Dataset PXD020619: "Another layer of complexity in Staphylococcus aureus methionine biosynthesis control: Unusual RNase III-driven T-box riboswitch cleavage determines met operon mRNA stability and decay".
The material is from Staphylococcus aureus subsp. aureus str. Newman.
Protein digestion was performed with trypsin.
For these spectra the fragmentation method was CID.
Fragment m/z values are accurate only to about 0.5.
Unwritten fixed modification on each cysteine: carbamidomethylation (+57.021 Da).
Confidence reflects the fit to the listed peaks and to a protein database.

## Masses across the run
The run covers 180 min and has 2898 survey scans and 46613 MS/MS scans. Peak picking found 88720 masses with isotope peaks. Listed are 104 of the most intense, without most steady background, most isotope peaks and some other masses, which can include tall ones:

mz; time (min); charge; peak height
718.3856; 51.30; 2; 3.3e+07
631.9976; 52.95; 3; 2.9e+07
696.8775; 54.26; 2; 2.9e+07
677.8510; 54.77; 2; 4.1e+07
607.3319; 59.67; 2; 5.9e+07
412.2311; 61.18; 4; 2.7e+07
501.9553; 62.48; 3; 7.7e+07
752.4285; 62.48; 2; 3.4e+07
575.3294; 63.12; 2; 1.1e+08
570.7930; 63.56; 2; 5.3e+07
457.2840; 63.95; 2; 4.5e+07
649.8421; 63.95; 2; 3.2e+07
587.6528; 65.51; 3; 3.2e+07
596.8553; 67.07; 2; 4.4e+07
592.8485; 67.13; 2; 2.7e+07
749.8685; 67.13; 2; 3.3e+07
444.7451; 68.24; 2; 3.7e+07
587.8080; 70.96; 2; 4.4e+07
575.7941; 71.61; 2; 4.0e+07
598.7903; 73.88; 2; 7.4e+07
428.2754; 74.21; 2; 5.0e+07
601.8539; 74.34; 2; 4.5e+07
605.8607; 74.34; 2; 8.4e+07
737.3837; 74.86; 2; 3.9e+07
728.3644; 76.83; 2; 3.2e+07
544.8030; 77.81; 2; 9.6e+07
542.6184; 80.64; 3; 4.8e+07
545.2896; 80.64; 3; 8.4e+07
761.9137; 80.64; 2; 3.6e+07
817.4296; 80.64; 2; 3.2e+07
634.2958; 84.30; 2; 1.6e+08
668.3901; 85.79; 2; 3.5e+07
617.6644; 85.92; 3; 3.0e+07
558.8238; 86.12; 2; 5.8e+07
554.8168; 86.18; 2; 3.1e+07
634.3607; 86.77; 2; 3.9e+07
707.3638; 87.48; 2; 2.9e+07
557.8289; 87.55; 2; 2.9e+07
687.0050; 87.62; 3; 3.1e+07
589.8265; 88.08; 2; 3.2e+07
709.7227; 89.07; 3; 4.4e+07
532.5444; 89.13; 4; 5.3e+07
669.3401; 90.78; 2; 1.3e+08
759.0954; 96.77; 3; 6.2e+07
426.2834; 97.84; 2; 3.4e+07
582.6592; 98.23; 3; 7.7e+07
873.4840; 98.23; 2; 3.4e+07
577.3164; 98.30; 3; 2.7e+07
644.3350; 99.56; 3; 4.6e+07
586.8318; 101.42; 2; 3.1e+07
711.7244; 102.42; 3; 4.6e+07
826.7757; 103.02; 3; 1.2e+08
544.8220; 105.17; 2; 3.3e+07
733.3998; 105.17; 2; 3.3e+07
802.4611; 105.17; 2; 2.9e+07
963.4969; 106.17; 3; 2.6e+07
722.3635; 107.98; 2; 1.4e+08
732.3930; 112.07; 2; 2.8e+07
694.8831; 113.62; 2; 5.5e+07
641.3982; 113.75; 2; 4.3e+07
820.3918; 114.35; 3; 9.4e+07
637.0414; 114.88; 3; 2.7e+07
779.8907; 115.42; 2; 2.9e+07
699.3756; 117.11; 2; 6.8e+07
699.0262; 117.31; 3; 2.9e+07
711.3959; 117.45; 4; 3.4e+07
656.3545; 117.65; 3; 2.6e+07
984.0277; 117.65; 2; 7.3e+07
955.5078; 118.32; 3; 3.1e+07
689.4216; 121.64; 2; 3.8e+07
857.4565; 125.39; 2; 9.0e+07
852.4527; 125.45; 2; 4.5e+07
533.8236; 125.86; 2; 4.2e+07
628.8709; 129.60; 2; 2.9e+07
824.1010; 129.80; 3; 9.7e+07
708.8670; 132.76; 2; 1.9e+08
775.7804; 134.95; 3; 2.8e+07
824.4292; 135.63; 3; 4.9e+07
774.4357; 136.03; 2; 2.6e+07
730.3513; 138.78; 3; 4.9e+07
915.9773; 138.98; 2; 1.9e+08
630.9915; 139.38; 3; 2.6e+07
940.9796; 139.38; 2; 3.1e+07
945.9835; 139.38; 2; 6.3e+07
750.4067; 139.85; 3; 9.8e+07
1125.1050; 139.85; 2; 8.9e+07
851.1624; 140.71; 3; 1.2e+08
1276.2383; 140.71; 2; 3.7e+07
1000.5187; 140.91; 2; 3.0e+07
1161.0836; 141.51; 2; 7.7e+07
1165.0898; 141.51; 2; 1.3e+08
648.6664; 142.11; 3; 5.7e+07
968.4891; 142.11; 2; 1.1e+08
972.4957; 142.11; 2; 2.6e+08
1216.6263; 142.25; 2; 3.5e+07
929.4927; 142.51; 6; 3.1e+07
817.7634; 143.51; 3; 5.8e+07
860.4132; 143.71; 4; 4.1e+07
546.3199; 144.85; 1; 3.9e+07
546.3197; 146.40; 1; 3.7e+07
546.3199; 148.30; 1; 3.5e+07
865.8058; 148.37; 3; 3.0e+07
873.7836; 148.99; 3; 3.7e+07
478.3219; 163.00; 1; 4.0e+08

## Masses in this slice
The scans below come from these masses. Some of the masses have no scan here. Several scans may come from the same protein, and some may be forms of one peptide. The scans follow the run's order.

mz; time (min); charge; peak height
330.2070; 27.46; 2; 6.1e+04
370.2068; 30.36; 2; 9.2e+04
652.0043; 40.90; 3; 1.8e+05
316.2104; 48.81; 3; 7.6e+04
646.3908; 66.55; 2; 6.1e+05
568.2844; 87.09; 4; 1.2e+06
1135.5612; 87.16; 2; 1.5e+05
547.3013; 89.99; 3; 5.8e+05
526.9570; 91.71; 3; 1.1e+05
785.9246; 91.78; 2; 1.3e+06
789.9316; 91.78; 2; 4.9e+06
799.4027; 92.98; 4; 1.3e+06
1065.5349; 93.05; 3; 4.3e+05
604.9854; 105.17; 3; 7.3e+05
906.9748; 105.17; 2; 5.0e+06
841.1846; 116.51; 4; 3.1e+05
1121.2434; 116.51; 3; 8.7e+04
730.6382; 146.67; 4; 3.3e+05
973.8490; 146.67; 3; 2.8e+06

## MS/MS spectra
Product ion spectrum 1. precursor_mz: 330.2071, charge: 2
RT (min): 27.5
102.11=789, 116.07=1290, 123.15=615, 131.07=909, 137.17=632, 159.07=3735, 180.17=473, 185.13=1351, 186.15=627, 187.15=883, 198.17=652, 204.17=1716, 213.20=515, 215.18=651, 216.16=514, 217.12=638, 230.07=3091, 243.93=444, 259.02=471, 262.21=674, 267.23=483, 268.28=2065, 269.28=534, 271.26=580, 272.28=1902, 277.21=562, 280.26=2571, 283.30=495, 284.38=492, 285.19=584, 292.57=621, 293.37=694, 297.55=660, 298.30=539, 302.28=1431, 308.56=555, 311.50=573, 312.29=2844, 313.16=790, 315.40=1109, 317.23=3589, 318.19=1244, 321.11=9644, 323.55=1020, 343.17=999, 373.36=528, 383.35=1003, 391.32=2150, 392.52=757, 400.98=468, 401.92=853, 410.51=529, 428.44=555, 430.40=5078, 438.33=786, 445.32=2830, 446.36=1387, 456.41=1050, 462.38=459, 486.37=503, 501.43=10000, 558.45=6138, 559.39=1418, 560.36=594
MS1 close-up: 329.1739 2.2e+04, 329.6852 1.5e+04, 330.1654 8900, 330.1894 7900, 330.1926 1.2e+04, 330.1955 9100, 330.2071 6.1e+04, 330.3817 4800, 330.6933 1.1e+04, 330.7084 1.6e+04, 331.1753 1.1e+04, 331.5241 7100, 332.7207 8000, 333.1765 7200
Candidates:
#1 TGALLGK: 98%
Protein: D-3-phosphoglycerate dehydrogenase (serA, A0A0H3KDB7)
Labelled peaks: y2+ 204.17 | y3+ 317.23 | y4+ 430.40 | y5+ 501.43 | y6+ 558.45 | b2+ 159.07 | b3+ 230.07 | b4+ 343.17 | b5+ 456.41 | y2-NH3+ 187.15 | b5-H2O+ 438.33 | a2+ 131.07 | p-H2O++ 321.11 | y6+ iso1 559.39

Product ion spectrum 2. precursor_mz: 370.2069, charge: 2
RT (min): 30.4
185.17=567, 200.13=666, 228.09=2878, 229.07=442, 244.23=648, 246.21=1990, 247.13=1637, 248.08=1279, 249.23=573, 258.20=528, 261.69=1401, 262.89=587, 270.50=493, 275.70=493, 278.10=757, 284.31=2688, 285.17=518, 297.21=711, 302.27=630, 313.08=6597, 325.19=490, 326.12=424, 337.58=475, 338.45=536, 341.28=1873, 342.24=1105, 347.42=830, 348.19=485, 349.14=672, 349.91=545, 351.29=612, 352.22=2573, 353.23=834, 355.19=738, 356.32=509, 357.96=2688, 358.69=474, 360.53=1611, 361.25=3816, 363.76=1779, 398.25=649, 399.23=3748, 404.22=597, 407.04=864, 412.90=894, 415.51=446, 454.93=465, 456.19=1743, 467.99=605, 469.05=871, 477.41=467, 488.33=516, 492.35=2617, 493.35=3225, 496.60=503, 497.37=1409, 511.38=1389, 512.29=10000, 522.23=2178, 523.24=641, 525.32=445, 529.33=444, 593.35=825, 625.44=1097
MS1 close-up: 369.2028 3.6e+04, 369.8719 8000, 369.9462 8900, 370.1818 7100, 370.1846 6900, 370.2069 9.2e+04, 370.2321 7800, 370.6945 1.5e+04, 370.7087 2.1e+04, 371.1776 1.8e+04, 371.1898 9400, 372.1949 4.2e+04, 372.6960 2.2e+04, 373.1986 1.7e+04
Candidates:
#1 GGIIDEK[+8.0142]: 95%
Protein: D-3-phosphoglycerate dehydrogenase (serA, A0A0H3KDB7)
Labelled peaks: y2+ 284.31 | y3+ 399.23 | y4+ 512.29 | y5+ 625.44 | y5++ 313.08 | b3+ 228.09 | b4+ 341.28 | b5+ 456.19 | a3+ 200.13 | p-H2O++ 361.25

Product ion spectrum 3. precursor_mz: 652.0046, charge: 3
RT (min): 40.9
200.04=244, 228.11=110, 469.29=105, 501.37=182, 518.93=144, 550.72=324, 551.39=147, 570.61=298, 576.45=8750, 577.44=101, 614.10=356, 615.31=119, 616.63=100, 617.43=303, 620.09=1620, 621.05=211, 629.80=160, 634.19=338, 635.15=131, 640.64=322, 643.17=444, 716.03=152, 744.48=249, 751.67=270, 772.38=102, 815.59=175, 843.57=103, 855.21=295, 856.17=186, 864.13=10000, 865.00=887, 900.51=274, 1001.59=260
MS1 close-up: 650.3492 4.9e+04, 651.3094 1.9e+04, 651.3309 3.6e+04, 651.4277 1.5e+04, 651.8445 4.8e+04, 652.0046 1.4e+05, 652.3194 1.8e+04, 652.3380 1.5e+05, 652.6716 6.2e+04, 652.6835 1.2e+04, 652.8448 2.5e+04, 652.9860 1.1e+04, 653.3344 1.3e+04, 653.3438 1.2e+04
Candidates:
#1 NIPQAHQSLTNK[+8.0142]EWNR[+10.0083]: 50%
Protein: D-3-phosphoglycerate dehydrogenase (serA, A0A0H3KDB7), if the peptide is right
Labelled peaks: y12++ 751.67 | y14++ 864.13 | y14+++ 576.45 | a2+ 200.04

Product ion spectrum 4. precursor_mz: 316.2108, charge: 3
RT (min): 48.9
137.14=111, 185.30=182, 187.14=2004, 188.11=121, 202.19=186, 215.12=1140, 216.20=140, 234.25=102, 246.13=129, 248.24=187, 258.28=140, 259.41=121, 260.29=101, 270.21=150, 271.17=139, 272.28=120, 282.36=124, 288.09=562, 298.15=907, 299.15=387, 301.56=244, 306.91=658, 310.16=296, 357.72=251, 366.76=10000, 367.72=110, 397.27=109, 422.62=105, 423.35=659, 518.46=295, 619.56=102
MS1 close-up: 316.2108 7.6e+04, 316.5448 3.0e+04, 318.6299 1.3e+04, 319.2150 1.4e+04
Candidates:
#1 TIITHILK[+8.0142]: 98%
Protein: D-3-phosphoglycerate dehydrogenase (serA, A0A0H3KDB7)
Labelled peaks: y4+ 518.46 | y6++ 366.76 | y7++ 423.35 | y6-H2O++ 357.72 | a2+ 187.14 | b2+ or b4++ 215.12

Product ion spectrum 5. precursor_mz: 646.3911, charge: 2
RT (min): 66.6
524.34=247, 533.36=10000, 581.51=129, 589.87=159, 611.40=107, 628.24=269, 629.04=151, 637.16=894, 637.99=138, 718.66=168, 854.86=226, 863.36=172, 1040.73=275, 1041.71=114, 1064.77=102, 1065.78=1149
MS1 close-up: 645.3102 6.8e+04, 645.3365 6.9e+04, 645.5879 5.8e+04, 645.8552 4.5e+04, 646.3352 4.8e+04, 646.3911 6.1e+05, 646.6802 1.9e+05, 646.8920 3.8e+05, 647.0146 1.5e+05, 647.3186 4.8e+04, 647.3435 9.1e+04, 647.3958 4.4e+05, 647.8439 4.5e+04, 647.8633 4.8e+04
Candidates:
#1 IIPSYHALIVR[+10.0083]: 80%
Protein: D-3-phosphoglycerate dehydrogenase (serA, A0A0H3KDB7), if the peptide is right
Labelled peaks: y9+ 1065.78 | y9++ 533.36 | y9-H2O++ 524.34 | p-H2O++ 637.16

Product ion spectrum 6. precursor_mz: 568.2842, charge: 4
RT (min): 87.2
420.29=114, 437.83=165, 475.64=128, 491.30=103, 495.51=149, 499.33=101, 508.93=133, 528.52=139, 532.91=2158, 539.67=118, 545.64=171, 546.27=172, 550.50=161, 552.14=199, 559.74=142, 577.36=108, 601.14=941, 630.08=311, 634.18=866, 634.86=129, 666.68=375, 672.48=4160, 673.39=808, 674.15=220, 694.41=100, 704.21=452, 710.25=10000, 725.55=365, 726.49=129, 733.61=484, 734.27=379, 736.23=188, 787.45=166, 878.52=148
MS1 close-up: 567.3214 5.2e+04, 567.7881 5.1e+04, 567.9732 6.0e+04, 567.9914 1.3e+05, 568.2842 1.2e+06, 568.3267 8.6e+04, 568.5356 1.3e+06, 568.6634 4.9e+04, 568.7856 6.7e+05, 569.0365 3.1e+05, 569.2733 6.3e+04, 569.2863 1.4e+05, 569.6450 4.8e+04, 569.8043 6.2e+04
Candidates:
#1 AAIDVFEHEPATDSPLVAHDK[+8.0142]: 99%
Protein: D-3-phosphoglycerate dehydrogenase (serA, A0A0H3KDB7)
Labelled peaks: y12++ 630.08 | y16+++ 601.14 | y17+++ 634.18 | y18+++ 672.48 | y19+++ 710.25

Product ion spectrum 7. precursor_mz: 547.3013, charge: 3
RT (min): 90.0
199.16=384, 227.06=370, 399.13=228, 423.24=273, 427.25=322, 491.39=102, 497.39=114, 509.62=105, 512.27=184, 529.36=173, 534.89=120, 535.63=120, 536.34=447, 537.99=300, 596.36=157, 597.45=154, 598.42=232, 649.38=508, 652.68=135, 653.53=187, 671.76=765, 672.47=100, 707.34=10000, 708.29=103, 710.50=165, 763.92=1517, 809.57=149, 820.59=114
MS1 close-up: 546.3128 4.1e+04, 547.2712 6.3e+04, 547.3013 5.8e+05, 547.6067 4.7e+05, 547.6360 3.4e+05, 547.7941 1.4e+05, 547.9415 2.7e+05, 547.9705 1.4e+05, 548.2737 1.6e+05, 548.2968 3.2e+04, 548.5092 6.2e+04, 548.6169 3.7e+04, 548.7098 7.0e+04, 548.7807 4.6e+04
Candidates:
#1 ILAFDPYLTDEK[+8.0142]AK[+8.0142]: 99%
Protein: D-3-phosphoglycerate dehydrogenase (serA, A0A0H3KDB7)
Labelled peaks: y6+ 707.34 | y10++ 598.42 | y11++ 671.76 | y13++ 763.92 | b2+ 227.06 | b4-H2O+ 427.25 | a2+ 199.16 | y6+ iso1 708.29

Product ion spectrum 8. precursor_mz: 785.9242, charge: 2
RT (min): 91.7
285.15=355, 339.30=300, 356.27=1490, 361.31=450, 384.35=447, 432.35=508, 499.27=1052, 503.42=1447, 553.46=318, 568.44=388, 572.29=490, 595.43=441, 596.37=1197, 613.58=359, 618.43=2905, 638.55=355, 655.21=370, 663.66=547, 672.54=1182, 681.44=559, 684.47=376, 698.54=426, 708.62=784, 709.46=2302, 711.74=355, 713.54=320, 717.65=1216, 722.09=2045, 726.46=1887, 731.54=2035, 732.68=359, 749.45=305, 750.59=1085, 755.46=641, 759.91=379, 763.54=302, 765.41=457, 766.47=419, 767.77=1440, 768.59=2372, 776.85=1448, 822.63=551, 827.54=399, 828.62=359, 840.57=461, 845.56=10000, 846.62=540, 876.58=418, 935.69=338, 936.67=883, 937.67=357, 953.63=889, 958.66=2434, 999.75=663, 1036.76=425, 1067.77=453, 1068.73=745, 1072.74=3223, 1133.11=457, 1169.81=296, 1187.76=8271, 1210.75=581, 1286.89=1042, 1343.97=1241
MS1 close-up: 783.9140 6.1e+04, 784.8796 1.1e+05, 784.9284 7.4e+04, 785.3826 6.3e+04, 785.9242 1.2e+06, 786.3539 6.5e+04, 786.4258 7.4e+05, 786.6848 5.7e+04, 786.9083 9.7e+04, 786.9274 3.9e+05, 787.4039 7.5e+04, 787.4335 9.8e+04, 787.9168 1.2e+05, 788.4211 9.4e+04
Candidates:
#1 AGVGVDNINIDAATLK: 99%
Protein: D-3-phosphoglycerate dehydrogenase (serA, A0A0H3KDB7)
Labelled peaks: y3+ 361.31 | y4+ 432.35 | y5+ 503.42 | y6+ 618.43 | y7+ 731.54 | y8+ 845.56 | y9+ 958.66 | y10+ 1072.74 | y11+ 1187.76 | y12+ 1286.89 | y13+ 1343.97 | y13++ 672.54 | y14++ 722.09 | y15++ 750.59 | b4+ 285.15 | b5+ 384.35 | b6+ 499.27 | b8+ 726.46 | b9+ 840.57 | b10+ 953.63 | b11+ 1068.73 | b13+ 1210.75 | y7-H2O+ 713.54 | y8-H2O+ 827.54 | y11-H2O+ 1169.81 | b7-H2O+ 595.43 | b7-NH3+ 596.37 | b8-NH3+ 709.46 | b9-H2O+ 822.63 | b10-H2O+ 935.69 | b10-NH3+ 936.67 | a5+ 356.27 | a8+ 698.54 | p-H2O++ 776.85 | y7+ iso1 732.68 | y8+ iso1 846.62 | b10-NH3+ iso1 937.67

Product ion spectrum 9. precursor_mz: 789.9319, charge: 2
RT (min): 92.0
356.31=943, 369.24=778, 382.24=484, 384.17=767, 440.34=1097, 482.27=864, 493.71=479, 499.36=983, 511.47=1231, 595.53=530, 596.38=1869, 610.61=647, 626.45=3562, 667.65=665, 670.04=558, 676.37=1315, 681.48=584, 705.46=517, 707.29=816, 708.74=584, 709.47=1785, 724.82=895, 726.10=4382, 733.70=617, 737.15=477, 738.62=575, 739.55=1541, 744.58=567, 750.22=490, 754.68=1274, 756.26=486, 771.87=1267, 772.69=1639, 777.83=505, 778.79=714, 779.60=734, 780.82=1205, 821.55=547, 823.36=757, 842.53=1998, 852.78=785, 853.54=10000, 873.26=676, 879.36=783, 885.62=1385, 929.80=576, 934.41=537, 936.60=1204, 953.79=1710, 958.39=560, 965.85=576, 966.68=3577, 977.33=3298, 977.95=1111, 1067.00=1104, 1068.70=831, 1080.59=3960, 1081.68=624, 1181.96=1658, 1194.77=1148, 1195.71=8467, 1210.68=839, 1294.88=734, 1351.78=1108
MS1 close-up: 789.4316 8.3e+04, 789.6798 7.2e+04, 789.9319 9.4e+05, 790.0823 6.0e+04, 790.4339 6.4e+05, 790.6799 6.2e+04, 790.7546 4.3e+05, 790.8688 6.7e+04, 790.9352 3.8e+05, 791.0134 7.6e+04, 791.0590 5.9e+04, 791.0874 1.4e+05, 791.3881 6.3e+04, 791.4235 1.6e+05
Against scan 8, this peptide measures about 8.02 Da heavier. The peaks in common include scan 8's b5+, b6+, b11+ and b13+. Moved by the same mass: that scan's y3+ to 369.24, y4+ to 440.34, y5+ to 511.47, y6+ to 626.45, y7+ to 739.55.
Candidates:
#1 AGVGVDNINIDAATLK[+8.0142]: 99%
Protein: D-3-phosphoglycerate dehydrogenase (serA, A0A0H3KDB7)
Labelled peaks: y3+ 369.24 | y4+ 440.34 | y5+ 511.47 | y6+ 626.45 | y7+ 739.55 | y8+ 853.54 | y9+ 966.68 | y10+ 1080.59 | y11+ 1195.71 | y12+ 1294.88 | y13+ 1351.78 | y13++ 676.37 | y14++ 726.10 | y15++ 754.68 | b5+ 384.17 | b6+ 499.36 | b11+ 1068.70 | b13+ 1210.68 | b6-NH3+ 482.27 | b7-NH3+ 596.38 | b8-NH3+ 709.47 | b10-NH3+ 936.60 | a5+ 356.31 | p-H2O++ 780.82 | y10+ iso1 1081.68

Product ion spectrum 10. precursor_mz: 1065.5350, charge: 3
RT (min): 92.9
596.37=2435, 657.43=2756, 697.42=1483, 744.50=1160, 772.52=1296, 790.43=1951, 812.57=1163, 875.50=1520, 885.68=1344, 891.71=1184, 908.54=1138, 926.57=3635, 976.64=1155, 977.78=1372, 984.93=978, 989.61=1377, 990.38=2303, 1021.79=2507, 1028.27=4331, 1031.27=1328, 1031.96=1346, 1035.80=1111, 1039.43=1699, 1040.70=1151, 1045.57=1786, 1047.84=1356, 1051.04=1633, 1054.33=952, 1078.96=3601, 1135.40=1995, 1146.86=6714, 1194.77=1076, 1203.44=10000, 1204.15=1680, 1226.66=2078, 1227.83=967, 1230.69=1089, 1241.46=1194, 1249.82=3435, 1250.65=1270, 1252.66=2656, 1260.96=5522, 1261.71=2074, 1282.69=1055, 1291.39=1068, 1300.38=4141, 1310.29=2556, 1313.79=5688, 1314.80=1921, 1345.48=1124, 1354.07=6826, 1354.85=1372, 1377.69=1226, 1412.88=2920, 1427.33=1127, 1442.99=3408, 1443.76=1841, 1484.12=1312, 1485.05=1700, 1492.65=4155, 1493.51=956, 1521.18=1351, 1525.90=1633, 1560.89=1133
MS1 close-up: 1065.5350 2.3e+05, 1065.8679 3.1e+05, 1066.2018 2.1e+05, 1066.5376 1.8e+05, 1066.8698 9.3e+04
Candidates:
#1 INNFSVDLK[+8.0142]PNQYQIVSYHNDTPGMVGK[+8.0142]: 99%
Protein: D-3-phosphoglycerate dehydrogenase (serA, A0A0H3KDB7)
Labelled peaks: y6+ 596.37 | y7+ 697.42 | y8+ 812.57 | y9+ 926.57 | y11+ 1226.66 | y12+ 1313.79 | y13+ 1412.88 | y14+ 1525.90 | y19++ 1078.96 | y20++ 1146.86 | y21++ 1203.44 | y22++ 1260.96 | y23++ 1310.29 | y24++ 1354.07 | y25++ 1427.33 | y27+++ 1028.27 | b7+ 790.43 | b19++ 1135.40 | b21++ 1249.82 | b22++ 1300.38 | b25++ 1442.99 | b26++ 1492.65 | b27++ 1521.18 | y9-H2O+ 908.54 | y10-H2O+ 1045.57 | b22-H2O++ 1291.39 | b6-H2O+ or y12++ 657.43 | y11+ iso1 1227.83 | y12+ iso1 1314.80

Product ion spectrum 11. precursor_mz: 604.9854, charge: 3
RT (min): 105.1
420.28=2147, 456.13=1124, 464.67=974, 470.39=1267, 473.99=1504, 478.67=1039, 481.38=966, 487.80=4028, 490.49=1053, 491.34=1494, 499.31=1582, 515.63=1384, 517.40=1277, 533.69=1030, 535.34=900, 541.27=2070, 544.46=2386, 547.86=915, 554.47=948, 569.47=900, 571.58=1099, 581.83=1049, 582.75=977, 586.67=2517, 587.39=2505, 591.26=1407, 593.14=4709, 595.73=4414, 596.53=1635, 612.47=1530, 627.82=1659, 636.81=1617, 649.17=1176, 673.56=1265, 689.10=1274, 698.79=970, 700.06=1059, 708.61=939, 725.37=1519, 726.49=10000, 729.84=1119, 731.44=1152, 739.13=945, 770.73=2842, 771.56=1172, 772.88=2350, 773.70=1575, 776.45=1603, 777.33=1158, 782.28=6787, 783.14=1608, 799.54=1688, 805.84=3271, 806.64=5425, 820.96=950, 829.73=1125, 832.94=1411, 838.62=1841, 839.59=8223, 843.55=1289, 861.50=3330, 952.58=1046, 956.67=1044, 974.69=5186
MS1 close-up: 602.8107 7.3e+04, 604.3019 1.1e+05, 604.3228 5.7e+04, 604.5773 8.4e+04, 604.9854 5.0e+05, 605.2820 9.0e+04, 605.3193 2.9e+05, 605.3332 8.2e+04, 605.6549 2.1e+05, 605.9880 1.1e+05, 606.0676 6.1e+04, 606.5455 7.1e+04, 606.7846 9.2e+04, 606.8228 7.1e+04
Candidates:
#1 SQTTVTENIINAADSLK[+8.0142]: 99%
Protein: D-3-phosphoglycerate dehydrogenase (serA, A0A0H3KDB7)
Labelled peaks: y4+ 470.39 | y6+ 612.47 | y7+ 726.49 | y8+ 839.59 | y8++ 420.28 | y9+ 952.58 | y12++ 649.17 | y15++ 799.54 | b5+ 517.40 | b8+ 861.50 | b9+ 974.69 | b9++ 487.80 | b10++ 544.46 | b5-H2O+ 499.31

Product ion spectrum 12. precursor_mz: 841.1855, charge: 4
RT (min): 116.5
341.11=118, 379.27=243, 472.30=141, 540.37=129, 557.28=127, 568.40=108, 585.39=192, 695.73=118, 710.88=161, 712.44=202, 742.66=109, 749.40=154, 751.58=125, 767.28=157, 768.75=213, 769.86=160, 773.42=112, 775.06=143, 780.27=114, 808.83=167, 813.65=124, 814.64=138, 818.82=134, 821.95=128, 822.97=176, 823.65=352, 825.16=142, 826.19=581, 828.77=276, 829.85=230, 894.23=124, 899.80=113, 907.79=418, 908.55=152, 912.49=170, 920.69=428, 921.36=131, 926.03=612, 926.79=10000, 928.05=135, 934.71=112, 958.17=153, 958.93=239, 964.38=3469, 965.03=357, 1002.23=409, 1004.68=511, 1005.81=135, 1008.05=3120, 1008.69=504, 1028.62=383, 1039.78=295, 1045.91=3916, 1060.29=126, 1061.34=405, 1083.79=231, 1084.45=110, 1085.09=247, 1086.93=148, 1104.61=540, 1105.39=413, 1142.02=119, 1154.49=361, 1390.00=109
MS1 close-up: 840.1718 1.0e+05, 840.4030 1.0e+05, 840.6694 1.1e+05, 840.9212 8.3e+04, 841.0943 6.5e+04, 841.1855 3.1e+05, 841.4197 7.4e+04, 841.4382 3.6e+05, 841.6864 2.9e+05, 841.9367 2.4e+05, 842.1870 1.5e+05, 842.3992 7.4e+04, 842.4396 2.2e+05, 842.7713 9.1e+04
Candidates:
#1 LNLMIPSSSHLIELYNICSHPQANIYTPK[+8.0142]: 99%
Protein: Uncharacterized protein (NWMN_2580, A0A0H3KAX6)
Labelled peaks: y12++ 712.44 | y14++ 826.19 | y15++ 907.79 | y17++ 1028.62 | y24+++ 926.79 | y26+++ 1008.05 | y27+++ 1045.91 | y28+++ 1083.79 | y16++ or y25+++ 964.38

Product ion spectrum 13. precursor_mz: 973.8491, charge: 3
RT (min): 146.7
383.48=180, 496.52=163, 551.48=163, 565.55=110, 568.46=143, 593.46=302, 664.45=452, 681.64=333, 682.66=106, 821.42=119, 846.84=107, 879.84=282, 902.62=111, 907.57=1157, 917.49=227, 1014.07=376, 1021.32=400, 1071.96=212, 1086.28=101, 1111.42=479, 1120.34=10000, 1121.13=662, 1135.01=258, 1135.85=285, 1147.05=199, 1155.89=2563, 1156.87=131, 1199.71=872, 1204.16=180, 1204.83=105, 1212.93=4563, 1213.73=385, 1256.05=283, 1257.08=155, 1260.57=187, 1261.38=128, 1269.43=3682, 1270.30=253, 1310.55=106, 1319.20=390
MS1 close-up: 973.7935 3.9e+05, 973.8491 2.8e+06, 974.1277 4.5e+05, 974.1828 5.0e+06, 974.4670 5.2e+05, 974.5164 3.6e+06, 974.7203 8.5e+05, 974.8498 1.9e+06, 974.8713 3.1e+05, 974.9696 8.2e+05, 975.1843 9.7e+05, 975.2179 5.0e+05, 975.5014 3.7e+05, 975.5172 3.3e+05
Candidates:
#1 GILVINAPDGNTISATEHTLAMLLSMAR[+10.0083]: 90%
Protein: D-3-phosphoglycerate dehydrogenase (serA, A0A0H3KDB7)
Labelled peaks: y19++ 1014.07 | y20++ 1071.96 | y21++ 1120.34 | y22++ 1155.89 | y23++ 1212.93 | y24++ 1269.43 | y25+++ 879.84 | y26+++ 917.49 | b7+ 681.64 | b6-NH3+ 593.46 | b7-NH3+ 664.45 | b7+ iso1 682.66

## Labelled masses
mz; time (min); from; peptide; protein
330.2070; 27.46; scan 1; TGALLGK; serA
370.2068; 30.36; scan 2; GGIIDEK[+8.0142]; serA
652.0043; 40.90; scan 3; NIPQAHQSLTNK[+8.0142]EWNR[+10.0083] (uncertain); serA, if the peptide is right
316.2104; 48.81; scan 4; TIITHILK[+8.0142]; serA
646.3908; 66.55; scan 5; IIPSYHALIVR[+10.0083] (uncertain); serA, if the peptide is right
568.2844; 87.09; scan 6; AAIDVFEHEPATDSPLVAHDK[+8.0142]; serA
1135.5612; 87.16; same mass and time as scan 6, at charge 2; AAIDVFEHEPATDSPLVAHDK[+8.0142]; serA
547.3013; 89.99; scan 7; ILAFDPYLTDEK[+8.0142]AK[+8.0142]; serA
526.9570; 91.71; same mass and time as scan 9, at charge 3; AGVGVDNINIDAATLK[+8.0142]; serA
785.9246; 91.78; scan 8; AGVGVDNINIDAATLK; serA
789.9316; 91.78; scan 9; AGVGVDNINIDAATLK[+8.0142]; serA
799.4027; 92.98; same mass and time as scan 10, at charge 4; INNFSVDLK[+8.0142]PNQYQIVSYHNDTPGMVGK[+8.0142]; serA
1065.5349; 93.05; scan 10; INNFSVDLK[+8.0142]PNQYQIVSYHNDTPGMVGK[+8.0142]; serA
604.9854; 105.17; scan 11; SQTTVTENIINAADSLK[+8.0142]; serA
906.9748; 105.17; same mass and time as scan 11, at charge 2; SQTTVTENIINAADSLK[+8.0142]; serA
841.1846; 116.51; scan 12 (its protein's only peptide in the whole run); LNLMIPSSSHLIELYNICSHPQANIYTPK[+8.0142]; Uncharacterized protein (A0A0H3KAX6) (rests on one peptide)
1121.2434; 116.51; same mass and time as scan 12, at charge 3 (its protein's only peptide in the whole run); LNLMIPSSSHLIELYNICSHPQANIYTPK[+8.0142]; Uncharacterized protein (A0A0H3KAX6) (rests on one peptide)
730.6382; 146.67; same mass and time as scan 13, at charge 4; GILVINAPDGNTISATEHTLAMLLSMAR[+10.0083]; serA
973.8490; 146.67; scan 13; GILVINAPDGNTISATEHTLAMLLSMAR[+10.0083]; serA

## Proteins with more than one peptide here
- Scans 1, 2, 4, 6, 7, 8, 9, 10, 11 and 13: 9 peptides of D-3-phosphoglycerate dehydrogenase (serA, A0A0H3KDB7). These scans cover residues 53-69, 74-117, 169-182, 235-241, 255-275, 372-379 and 445-479 of its 534 residues. Scans 3 and 5 may belong here too.